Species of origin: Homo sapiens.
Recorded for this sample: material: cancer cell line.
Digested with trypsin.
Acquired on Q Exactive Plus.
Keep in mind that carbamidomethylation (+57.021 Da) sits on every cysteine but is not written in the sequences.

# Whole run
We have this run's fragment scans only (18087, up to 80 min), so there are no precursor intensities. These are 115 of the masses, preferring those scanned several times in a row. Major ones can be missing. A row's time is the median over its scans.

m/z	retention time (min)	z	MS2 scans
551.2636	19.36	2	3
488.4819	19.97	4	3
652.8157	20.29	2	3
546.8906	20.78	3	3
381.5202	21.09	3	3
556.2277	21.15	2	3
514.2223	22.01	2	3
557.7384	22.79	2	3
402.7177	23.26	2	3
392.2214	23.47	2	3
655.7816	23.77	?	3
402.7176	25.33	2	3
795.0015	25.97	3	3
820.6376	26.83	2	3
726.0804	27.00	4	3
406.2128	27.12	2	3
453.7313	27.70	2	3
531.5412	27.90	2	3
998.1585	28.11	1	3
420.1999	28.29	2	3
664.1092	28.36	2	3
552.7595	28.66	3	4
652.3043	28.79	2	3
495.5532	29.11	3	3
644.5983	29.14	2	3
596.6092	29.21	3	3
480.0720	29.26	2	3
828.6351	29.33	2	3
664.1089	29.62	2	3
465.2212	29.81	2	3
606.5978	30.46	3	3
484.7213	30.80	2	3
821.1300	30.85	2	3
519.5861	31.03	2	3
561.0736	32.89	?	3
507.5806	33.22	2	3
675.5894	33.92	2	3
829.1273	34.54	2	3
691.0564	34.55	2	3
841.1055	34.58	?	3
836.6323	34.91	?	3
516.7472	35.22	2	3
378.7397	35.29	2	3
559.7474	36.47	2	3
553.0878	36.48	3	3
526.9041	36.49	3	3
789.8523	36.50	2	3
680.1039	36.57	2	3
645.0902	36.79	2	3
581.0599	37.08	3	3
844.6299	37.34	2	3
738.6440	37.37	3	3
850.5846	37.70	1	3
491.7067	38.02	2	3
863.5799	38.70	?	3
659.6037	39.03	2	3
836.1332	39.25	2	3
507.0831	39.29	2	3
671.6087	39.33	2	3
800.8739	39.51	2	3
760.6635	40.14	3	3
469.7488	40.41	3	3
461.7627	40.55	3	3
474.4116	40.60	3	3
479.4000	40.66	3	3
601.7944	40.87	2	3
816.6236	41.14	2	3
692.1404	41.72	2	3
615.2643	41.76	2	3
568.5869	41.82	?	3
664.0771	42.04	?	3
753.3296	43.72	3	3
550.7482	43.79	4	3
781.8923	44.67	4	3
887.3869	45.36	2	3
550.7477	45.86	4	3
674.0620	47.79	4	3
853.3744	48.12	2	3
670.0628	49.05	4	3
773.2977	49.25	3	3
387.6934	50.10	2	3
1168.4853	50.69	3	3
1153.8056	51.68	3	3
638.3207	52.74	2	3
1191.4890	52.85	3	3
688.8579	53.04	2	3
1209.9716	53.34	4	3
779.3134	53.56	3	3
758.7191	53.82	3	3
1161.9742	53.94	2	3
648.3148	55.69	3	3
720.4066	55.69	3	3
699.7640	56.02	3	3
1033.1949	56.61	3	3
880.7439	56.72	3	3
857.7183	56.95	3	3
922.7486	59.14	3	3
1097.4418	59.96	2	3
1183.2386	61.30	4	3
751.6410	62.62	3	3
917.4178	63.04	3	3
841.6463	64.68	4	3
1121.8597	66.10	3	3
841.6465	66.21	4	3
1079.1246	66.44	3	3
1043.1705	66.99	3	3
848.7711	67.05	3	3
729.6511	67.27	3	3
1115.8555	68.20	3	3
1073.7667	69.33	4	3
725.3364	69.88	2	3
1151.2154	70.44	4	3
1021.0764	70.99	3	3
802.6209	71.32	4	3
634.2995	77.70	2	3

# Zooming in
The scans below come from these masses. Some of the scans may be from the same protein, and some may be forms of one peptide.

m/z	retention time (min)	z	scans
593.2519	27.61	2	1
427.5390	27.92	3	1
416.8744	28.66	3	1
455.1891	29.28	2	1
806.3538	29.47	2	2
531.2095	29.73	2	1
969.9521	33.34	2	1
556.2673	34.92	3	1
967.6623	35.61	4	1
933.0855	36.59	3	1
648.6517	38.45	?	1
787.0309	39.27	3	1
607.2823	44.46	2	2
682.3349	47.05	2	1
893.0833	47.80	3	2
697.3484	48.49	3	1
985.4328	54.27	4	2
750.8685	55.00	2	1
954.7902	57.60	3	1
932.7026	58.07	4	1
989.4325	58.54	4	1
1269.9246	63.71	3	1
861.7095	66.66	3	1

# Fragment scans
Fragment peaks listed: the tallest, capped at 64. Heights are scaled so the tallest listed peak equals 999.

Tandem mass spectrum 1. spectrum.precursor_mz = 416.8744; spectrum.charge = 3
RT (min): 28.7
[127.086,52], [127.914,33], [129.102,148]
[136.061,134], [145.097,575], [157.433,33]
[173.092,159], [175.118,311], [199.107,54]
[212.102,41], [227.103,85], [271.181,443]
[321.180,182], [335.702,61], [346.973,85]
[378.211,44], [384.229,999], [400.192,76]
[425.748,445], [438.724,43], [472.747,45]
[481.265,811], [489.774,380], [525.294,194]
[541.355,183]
Likeliest peptide: TAQT[+79.9663]PEPLRR
How sure: very high
Assigned peaks:
175.118	y1
541.355	y4
271.181	y4++
335.702	y5++
384.229	y6++
173.092	b2
425.748	y7-H3PO4++
489.774	y8-H3PO4++
525.294	y9-H3PO4++
145.097	a2
199.107	int. PE-CO
227.103	int. PE

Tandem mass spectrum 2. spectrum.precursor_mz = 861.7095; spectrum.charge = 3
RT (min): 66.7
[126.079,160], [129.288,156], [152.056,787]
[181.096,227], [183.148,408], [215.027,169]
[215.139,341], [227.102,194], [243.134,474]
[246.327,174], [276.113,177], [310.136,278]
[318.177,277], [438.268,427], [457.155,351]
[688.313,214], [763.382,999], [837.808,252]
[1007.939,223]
Likeliest peptide: no reliable match

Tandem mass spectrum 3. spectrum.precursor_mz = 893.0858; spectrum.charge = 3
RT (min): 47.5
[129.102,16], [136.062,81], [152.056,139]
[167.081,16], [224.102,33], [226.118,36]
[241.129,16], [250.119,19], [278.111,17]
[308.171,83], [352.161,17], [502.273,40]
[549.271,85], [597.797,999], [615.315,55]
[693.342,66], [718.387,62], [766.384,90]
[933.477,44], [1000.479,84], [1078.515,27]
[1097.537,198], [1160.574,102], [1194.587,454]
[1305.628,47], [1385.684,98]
Likeliest peptide: LGHPEALSAGTGS[+79.9663]PQPPSFTYAQQR
How sure: moderate
Next best: LGHPEALSAGT[+79.9663]GSPQPPSFTYAQQR [very low]
The fragments leave the site open.
Assigned peaks for the first candidate:
502.273	y4
766.384	y6
1000.479	y8
1097.537	y9
549.271	y9++
1194.587	y10
597.797	y10++
308.171	b3
718.387	b7
933.477	b10
1305.628	y11-NH3
1160.574	b13-H3PO4
1385.684	b15-H3PO4
693.342	b15-H3PO4++
226.118	int. PQ

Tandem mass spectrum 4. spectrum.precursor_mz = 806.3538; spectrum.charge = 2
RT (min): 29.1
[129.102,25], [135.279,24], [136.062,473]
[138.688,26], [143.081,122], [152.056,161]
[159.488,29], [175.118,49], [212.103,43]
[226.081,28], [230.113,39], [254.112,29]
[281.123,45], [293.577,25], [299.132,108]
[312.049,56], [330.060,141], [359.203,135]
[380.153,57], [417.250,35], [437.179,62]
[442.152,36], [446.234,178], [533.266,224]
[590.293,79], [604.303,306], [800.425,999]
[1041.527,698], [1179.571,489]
Likeliest peptide: AASSSS[+79.9663]PGSPVASSPSR
How sure: moderate
Next best: AASS[+79.9663]SSPGSPVASSPSR [very low]; AASSS[+79.9663]SPGSPVASSPSR [very low]
The fragments leave the site open.
Assigned peaks for the first candidate:
175.118	y1
359.203	y3
446.234	y4
533.266	y5
604.303	y6
800.425	y8
1041.527	y11
143.081	b2
230.113	b3
212.103	b3-H2O
299.132	b4-H2O

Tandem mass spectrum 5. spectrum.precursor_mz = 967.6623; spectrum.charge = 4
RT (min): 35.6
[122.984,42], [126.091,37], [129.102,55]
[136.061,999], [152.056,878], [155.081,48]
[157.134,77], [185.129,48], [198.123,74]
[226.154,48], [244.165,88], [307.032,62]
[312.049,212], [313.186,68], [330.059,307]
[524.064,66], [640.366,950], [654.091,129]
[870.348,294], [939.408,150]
Likeliest peptide: no reliable match

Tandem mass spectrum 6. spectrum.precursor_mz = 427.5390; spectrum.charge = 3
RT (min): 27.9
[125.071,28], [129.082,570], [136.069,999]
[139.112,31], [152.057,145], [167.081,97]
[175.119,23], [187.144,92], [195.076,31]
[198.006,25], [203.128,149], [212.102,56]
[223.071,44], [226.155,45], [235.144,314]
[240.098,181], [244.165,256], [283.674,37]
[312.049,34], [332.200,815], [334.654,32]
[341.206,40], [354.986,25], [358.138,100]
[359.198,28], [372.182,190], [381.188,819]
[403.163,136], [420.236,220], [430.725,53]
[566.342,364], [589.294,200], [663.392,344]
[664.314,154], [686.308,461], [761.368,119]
Likeliest peptide: none found

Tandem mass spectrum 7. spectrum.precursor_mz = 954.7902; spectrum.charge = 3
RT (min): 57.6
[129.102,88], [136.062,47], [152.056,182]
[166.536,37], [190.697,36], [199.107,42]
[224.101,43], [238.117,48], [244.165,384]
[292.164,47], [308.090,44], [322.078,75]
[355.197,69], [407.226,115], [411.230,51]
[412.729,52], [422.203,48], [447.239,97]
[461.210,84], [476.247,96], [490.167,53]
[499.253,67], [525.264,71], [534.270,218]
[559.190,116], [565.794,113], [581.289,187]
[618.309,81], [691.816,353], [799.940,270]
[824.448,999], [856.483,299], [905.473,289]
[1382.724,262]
Likeliest peptide: KADTTTPT[+79.9663]PTAILAPGSPAS[+79.9663]PPGSLEPK
How sure: very low
Next best: KADTTTPT[+79.9663]PTAILAPGS[+79.9663]PASPPGSLEPK [very low]; KADTTTPTPTAILAPGS[+79.9663]PAS[+79.9663]PPGSLEPK [very low]
The fragments leave the site open.
Assigned peaks for the first candidate:
244.165	y2
824.448	y8
412.729	y8++
618.309	b6
129.102	y1-H2O
355.197	y3-H2O
447.239	y9-H3PO4++
691.816	y14-H2O++
499.253	b5-H2O
534.270	b11-H3PO4++
199.107	int. TP
581.289	int. PPGSLE

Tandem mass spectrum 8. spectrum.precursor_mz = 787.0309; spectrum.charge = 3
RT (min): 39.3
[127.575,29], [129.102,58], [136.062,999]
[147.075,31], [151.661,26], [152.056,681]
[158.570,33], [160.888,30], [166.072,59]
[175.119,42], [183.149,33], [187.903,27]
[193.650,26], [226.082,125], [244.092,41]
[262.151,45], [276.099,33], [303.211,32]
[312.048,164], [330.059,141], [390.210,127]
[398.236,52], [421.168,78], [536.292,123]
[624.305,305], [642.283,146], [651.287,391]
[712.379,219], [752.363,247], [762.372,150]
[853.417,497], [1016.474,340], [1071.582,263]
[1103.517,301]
Likeliest peptide: TPESQPDT[+79.9663]PPGTPLVSQDEKR
How sure: low
Next best: TPESQPDTPPGT[+79.9663]PLVSQDEKR [very low]; TPES[+79.9663]QPDTPPGTPLVSQDEKR [very low]; T[+79.9663]PESQPDTPPGTPLVSQDEKR [very low]
The fragments leave the site open.
Assigned peaks for the first candidate:
175.119	y1
303.211	y2
762.372	y6
1071.582	y9
536.292	y9++
712.379	y13++
1016.474	y18++

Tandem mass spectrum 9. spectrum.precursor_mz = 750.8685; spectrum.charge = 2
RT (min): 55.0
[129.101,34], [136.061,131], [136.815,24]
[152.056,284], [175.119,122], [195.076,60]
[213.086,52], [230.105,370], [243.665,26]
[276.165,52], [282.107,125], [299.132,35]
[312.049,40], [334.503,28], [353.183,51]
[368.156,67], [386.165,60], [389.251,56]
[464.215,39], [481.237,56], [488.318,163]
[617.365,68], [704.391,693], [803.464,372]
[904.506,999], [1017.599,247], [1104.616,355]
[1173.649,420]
Likeliest peptide: TQS[+79.9663]SLTVSEVLTR
How sure: high
Next best: TQSS[+79.9663]LTVSEVLTR [very low]
The fragments leave the site open.
Assigned peaks for the first candidate:
175.119	y1
276.165	y2
389.251	y3
488.318	y4
617.365	y5
704.391	y6
803.464	y7
904.506	y8
1017.599	y9
1104.616	y10
1173.649	y11-H3PO4
213.086	b2-NH3
299.132	b3-H3PO4
386.165	b4-H3PO4

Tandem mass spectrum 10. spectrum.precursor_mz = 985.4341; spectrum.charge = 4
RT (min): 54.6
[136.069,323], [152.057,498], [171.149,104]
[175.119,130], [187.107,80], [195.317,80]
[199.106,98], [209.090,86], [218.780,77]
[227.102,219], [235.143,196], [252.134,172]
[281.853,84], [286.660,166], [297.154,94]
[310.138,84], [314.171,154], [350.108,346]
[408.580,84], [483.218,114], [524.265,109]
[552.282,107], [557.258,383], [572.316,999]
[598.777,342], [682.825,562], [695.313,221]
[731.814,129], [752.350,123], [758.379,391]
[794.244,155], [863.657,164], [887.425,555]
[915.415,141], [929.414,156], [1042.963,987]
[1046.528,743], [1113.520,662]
Likeliest peptide: YVEPPEM[+15.9949]IGPMRPEQFSDEVEPAT[+79.9663]PEEGEPATQR
How sure: very low
Next best: YVEPPEMIGPM[+15.9949]RPEQFSDEVEPAT[+79.9663]PEEGEPATQR [very low]
The fragments leave the site open.
Assigned peaks for the first candidate:
175.119	y1
572.316	y5
286.660	y5++
758.379	y7
887.425	y8
1113.520	y10
557.258	y10++
731.814	y13++
598.777	y11-H3PO4++
682.825	y13-H3PO4++
235.143	a2
199.106	int. EP-CO
209.090	int. EP-H2O
227.102	int. EP
350.108	int. PAT[+79.9663]

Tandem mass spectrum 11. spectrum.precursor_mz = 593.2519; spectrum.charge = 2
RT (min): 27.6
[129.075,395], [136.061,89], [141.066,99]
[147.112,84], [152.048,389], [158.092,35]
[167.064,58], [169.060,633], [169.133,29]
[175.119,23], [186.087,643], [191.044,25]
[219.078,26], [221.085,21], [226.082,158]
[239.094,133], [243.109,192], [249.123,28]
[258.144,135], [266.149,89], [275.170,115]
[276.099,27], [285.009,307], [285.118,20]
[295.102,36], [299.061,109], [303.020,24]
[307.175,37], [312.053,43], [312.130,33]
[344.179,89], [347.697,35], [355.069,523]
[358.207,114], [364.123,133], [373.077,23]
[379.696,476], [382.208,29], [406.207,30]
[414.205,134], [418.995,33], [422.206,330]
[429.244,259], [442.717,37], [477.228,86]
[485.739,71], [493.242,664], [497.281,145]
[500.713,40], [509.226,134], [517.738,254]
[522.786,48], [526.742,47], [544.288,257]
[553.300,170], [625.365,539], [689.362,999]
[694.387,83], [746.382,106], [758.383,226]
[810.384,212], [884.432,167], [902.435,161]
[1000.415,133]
Likeliest peptide: GQGSS[+79.9663]PVAM[+15.9949]QK
How sure: very high
Assigned peaks:
147.112	y1
275.170	y2
422.206	y3
493.242	y4
689.362	y6
1000.415	y9
500.713	y9++
186.087	b2
243.109	b3
258.144	y2-NH3
358.207	y3-CH4SO
429.244	y4-CH4SO
625.365	y6-CH4SO
758.383	y7-H3PO4
379.696	y7-H3PO4++
902.435	y9-H3PO4
169.060	b2-NH3
226.082	b3-NH3
312.130	b4-H2O
158.092	a2
219.078	int. AM[+15.9949]
276.099	int. M[+15.9949]Q
364.123	int. S[+79.9663]PV

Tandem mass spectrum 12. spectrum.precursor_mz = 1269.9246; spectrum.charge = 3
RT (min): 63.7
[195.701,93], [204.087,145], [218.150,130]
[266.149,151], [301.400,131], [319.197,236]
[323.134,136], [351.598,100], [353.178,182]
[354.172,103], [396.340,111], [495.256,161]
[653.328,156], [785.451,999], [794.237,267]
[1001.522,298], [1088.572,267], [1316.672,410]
Likeliest peptide: unassigned

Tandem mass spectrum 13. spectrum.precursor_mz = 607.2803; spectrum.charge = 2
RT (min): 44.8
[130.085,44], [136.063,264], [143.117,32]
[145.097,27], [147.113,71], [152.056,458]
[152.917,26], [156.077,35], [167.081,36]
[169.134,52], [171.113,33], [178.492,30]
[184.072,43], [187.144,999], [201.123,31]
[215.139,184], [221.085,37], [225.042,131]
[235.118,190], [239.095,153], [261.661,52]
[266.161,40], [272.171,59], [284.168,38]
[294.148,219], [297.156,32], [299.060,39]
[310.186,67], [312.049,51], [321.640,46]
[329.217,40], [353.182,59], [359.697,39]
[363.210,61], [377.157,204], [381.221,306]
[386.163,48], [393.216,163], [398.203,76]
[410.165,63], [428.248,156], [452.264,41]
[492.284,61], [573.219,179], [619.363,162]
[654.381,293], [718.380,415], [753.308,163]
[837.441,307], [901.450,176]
Likeliest peptide: TIS[+79.9663]NPEVVM[+15.9949]K
How sure: very high
Assigned peaks:
147.113	y1
294.148	y2
393.216	y3
492.284	y4
718.380	y6
359.697	y6++
215.139	b2
130.085	y1-NH3
329.217	y3-CH4SO
654.381	y6-CH4SO
901.450	y8-H3PO4
398.203	b4-H3PO4
187.144	a2

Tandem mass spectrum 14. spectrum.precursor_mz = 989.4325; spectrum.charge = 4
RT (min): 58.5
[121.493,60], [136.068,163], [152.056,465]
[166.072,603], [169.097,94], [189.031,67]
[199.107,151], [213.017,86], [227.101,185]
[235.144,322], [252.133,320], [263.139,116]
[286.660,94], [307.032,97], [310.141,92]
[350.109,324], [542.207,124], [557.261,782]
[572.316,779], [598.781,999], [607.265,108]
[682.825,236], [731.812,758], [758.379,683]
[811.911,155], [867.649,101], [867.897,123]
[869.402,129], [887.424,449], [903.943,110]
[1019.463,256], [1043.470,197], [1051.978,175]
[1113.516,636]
Likeliest peptide: YVEPPEM[+15.9949]IGPM[+15.9949]RPEQFSDEVEPAT[+79.9663]PEEGEPATQR
How sure: low
Assigned peaks:
572.316	y5
286.660	y5++
758.379	y7
887.424	y8
1113.516	y10
557.261	y10++
731.812	y13++
263.139	b2
869.402	y8-H2O
598.781	y11-H3PO4++
682.825	y13-H3PO4++
235.144	a2
169.097	int. PA
199.107	int. EP-CO
227.101	int. EP
350.109	int. PAT[+79.9663]
542.207	int. PEEGE

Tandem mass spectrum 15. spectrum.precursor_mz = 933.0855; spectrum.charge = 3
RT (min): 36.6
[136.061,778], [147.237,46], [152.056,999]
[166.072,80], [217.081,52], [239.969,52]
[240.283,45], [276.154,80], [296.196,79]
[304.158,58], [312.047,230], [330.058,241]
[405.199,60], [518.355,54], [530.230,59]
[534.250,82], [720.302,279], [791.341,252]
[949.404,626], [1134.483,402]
Likeliest peptide: LTVENS[+79.9663]PKQEAGISEGQGTAGEEEEK
How sure: moderate
Next best: LT[+79.9663]VENSPKQEAGISEGQGTAGEEEEK [very low]; LTVENSPKQEAGIS[+79.9663]EGQGTAGEEEEK [very low]
The fragments leave the site open.
Assigned peaks for the first candidate:
276.154	y2
405.199	y3
720.302	y6
791.341	y7
949.404	y9
1134.483	y11
530.230	y10-H2O++
296.196	b3-H2O
217.081	int. SE

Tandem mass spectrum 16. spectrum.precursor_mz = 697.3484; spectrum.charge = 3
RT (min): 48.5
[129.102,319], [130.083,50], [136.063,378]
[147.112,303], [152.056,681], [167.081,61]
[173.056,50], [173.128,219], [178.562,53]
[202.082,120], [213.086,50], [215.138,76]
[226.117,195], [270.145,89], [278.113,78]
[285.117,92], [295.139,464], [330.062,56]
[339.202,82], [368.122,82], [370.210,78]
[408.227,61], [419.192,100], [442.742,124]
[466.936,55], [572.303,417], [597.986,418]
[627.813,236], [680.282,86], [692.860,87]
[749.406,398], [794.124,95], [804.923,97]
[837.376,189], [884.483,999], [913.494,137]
Likeliest peptide: SLS[+79.9663]PQLLQQMPSKPEGAAK
How sure: low
Next best: S[+79.9663]LSPQLLQQMPSKPEGAAK [very low]
The fragments leave the site open.
Assigned peaks for the first candidate:
147.112	y1
572.303	y6
884.483	y9
442.742	y9++
692.860	y13++
749.406	y14++
368.122	b3
129.102	y1-H2O
627.813	y12-NH3++
804.923	y15-NH3++
270.145	b3-H3PO4
173.128	a2
226.117	int. PQ
339.202	int. PQL
370.210	int. LQQ

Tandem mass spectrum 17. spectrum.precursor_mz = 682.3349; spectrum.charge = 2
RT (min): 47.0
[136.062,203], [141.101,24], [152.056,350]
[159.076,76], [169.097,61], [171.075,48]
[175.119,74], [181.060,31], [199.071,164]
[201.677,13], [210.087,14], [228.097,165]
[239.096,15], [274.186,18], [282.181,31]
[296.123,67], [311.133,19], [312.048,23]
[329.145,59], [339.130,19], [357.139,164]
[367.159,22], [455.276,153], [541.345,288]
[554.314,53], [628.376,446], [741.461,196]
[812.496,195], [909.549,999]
Likeliest peptide: TGS[+79.9663]EPALSPAVVR
How sure: very high
Assigned peaks:
175.119	y1
274.186	y2
541.345	y5
628.376	y6
741.461	y7
812.496	y8
909.549	y9
455.276	y9++
159.076	b2
554.314	y11-H3PO4++
228.097	b3-H3PO4
357.139	b4-H3PO4
141.101	int. PA-CO
169.097	int. PA
282.181	int. PAL

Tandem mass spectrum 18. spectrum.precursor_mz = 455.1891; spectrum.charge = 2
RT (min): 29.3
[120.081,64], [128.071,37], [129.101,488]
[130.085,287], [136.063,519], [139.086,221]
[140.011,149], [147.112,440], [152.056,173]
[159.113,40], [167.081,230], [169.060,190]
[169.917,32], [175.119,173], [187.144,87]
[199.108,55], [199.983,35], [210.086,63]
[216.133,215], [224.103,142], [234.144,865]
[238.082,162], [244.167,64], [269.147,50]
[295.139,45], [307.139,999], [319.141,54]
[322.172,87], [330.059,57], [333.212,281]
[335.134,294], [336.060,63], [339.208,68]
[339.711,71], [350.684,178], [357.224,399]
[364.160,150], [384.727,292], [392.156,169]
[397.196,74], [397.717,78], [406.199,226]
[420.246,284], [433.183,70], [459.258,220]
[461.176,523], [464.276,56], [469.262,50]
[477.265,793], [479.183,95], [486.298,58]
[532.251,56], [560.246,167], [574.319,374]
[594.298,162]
Likeliest peptide: [-17.0265]-QGS[+79.9663]PGSVSK
How sure: very high
Assigned peaks:
147.112	y1
234.144	y2
333.212	y3
420.246	y4
477.265	y5
574.319	y6
169.060	b2
336.060	b3
129.101	y1-H2O
130.085	y1-NH3
216.133	y2-H2O
459.258	y5-H2O
322.172	y7-H3PO4++
350.684	y8-H3PO4++
238.082	b3-H3PO4
335.134	b4-H3PO4
392.156	b5-H3PO4
479.183	b6-H3PO4
406.199	p-H3PO4++

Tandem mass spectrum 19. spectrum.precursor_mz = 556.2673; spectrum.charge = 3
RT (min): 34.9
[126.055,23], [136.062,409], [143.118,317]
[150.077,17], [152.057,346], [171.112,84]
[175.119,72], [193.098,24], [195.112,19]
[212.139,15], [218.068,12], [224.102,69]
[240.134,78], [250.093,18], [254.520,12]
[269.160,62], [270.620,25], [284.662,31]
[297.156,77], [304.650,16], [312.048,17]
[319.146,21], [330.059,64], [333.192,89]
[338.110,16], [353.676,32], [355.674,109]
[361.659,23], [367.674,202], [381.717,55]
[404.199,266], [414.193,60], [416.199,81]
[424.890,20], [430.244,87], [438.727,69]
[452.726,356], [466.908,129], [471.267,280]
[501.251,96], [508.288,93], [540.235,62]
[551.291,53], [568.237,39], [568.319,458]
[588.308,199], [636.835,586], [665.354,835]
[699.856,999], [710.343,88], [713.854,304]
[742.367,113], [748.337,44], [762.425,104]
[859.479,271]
Likeliest peptide: GLS[+79.9663]GPCRPPPPPQAR
How sure: very high
Assigned peaks:
175.119	y1
471.267	y4
568.319	y5
284.662	y5++
333.192	y6++
762.425	y7
381.717	y7++
859.479	y8
430.244	y8++
508.288	y9++
588.308	y10++
636.835	y11++
171.112	b2
338.110	b3
551.291	y5-NH3
699.856	y13-H3PO4++
240.134	b3-H3PO4
297.156	b4-H3PO4
710.343	b7-H3PO4
355.674	b7-H3PO4++
404.199	b8-H3PO4++
452.726	b9-H3PO4++
501.251	b10-H3PO4++
143.118	a2
195.112	int. PP
414.193	int. PCR

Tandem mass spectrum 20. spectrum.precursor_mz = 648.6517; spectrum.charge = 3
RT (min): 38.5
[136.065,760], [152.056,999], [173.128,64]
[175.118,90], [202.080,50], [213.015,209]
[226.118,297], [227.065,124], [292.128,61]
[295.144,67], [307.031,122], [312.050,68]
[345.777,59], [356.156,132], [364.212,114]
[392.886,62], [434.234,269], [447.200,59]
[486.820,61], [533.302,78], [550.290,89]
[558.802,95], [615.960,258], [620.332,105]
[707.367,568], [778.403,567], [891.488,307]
Likeliest peptide: ANNSQEPSPQLASSVASTR
How sure: high
Assigned peaks:
175.118	y1
434.234	y4
533.302	y5
620.332	y6
707.367	y7
778.403	y8
891.488	y9
558.802	y11++
550.290	y11-NH3++

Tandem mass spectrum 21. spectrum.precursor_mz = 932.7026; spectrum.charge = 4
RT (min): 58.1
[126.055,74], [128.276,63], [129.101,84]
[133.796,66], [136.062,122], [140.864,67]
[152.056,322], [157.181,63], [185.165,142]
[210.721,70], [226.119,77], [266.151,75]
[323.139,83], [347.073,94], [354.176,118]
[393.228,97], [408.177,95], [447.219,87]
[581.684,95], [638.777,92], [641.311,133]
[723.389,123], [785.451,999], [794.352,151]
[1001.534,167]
Likeliest peptide: LVSPPASAAASSPSSSPS[+79.9663]PQPVSELDLSSEPQQLTAK
How sure: very low
Next best: LVSPPASAAASS[+79.9663]PSSSPSPQPVSELDLSSEPQQLTAK [very low]; LVSPPASAAASSPSSS[+79.9663]PSPQPVSELDLSSEPQQLTAK [very low]; LVSPPASAAASSPSSSPSPQPVSELDLS[+79.9663]SEPQQLTAK [very low]
The fragments leave the site open.
Assigned peaks for the first candidate:
785.451	y7
393.228	y7++
1001.534	y9
129.101	y1-H2O
185.165	a2
266.151	int. PPA
354.176	int. PQQ
641.311	int. PVSELD

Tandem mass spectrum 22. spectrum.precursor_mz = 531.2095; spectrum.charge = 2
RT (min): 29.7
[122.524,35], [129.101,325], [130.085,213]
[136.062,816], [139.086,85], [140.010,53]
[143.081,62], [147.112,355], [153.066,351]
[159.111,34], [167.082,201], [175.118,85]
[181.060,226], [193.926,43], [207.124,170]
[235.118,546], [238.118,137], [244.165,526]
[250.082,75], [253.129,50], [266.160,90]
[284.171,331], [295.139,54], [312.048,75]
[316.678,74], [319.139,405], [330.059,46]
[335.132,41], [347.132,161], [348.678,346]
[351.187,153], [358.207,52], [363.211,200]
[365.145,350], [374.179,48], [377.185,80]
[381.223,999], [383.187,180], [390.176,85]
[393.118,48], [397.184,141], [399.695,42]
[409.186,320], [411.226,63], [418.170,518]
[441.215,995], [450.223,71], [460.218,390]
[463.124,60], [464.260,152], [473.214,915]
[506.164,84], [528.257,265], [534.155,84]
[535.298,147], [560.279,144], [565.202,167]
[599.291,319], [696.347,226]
Likeliest peptide: [-17.0265]-QSS[+79.9663]PAM[+15.9949]PHK
How sure: high
Next best: [-17.0265]-QS[+79.9663]SPAM[+15.9949]PHK [very low]
The fragments leave the site open.
Assigned peaks for the first candidate:
147.112	y1
284.171	y2
381.223	y3
528.257	y4
599.291	y5
696.347	y6
348.678	y6++
463.124	b4
534.155	b5
129.101	y1-H2O
130.085	y1-NH3
266.160	y2-H2O
363.211	y3-H2O
464.260	y4-CH4SO
535.298	y5-CH4SO
316.678	y6-CH4SO++
383.187	y7-H3PO4++
181.060	b2-H2O
365.145	b4-H3PO4
506.164	a5

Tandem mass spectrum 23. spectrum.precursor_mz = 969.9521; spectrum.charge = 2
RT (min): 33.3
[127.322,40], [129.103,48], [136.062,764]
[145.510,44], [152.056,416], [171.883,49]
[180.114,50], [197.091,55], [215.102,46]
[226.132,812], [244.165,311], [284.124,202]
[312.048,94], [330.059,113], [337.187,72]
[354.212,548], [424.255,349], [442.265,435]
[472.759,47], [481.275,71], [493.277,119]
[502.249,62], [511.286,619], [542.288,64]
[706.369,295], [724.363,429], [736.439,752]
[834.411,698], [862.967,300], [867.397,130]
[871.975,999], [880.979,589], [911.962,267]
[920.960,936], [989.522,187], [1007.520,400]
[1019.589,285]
Likeliest peptide: [+42.0106]-ATSPQKS[+79.9663]PSVPKS[+79.9663]PTPK
How sure: high
Assigned peaks:
244.165	y2
442.265	y4
834.411	y7
215.102	b2
129.103	y1-H2O
424.255	y4-H2O
511.286	y5-H3PO4
736.439	y7-H3PO4
502.249	y9-NH3++
1019.589	y10-H3PO4
197.091	b2-H2O
284.124	b3-H2O
724.363	b7-H3PO4
1007.520	b10-H3PO4
920.960	p-H3PO4++
354.212	int. PQK

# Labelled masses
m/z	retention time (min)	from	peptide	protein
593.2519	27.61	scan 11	GQGSS[+79.9663]PVAM[+15.9949]QK	VCL
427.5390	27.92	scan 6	unassigned	-
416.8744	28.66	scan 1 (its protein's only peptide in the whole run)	TAQT[+79.9663]PEPLRR	IQGAP3 (rests on one peptide)
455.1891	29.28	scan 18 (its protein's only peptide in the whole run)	[-17.0265]-QGS[+79.9663]PGSVSK	IGF2BP3 (rests on one peptide)
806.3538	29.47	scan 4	AASSSS[+79.9663]PGSPVASSPSR (site uncertain)	GBF1 (or a close relative)
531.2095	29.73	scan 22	[-17.0265]-QSS[+79.9663]PAM[+15.9949]PHK (site uncertain)	TNIK
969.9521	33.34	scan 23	[+42.0106]-ATSPQKS[+79.9663]PSVPKS[+79.9663]PTPK	PARVA
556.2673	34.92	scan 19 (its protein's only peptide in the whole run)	GLS[+79.9663]GPCRPPPPPQAR	STK17A (rests on one peptide)
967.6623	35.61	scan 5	unassigned	-
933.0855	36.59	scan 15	LTVENS[+79.9663]PKQEAGISEGQGTAGEEEEK (site uncertain)	DENR
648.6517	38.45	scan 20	ANNSQEPSPQLASSVASTR	PDLIM5
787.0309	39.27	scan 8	TPESQPDT[+79.9663]PPGTPLVSQDEKR (site uncertain)	PNKP
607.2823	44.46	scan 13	TIS[+79.9663]NPEVVM[+15.9949]K	AFDN
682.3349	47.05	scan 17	TGS[+79.9663]EPALSPAVVR	BCAR3
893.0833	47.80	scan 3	LGHPEALSAGTGS[+79.9663]PQPPSFTYAQQR (site uncertain)	ZYX
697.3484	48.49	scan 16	SLS[+79.9663]PQLLQQMPSKPEGAAK (site uncertain)	SHANK2
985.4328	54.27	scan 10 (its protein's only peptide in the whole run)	YVEPPEM[+15.9949]IGPMRPEQFSDEVEPAT[+79.9663]PEEGEPATQR (only a guess)	GAGE13 (or a close relative), if the peptide is right (rests on one peptide)
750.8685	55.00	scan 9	TQS[+79.9663]SLTVSEVLTR (site uncertain)	LUZP1
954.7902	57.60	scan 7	KADTTTPT[+79.9663]PTAILAPGSPAS[+79.9663]PPGSLEPK (only a guess)	BRD2, if the peptide is right
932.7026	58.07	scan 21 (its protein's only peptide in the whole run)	LVSPPASAAASSPSSSPS[+79.9663]PQPVSELDLSSEPQQLTAK (only a guess)	LSM14B (or a close relative), if the peptide is right (rests on one peptide)
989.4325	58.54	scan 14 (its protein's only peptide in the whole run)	YVEPPEM[+15.9949]IGPM[+15.9949]RPEQFSDEVEPAT[+79.9663]PEEGEPATQR (uncertain)	GAGE13 (or a close relative), if the peptide is right (rests on one peptide)
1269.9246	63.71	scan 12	unassigned	-
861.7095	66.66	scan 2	unassigned	-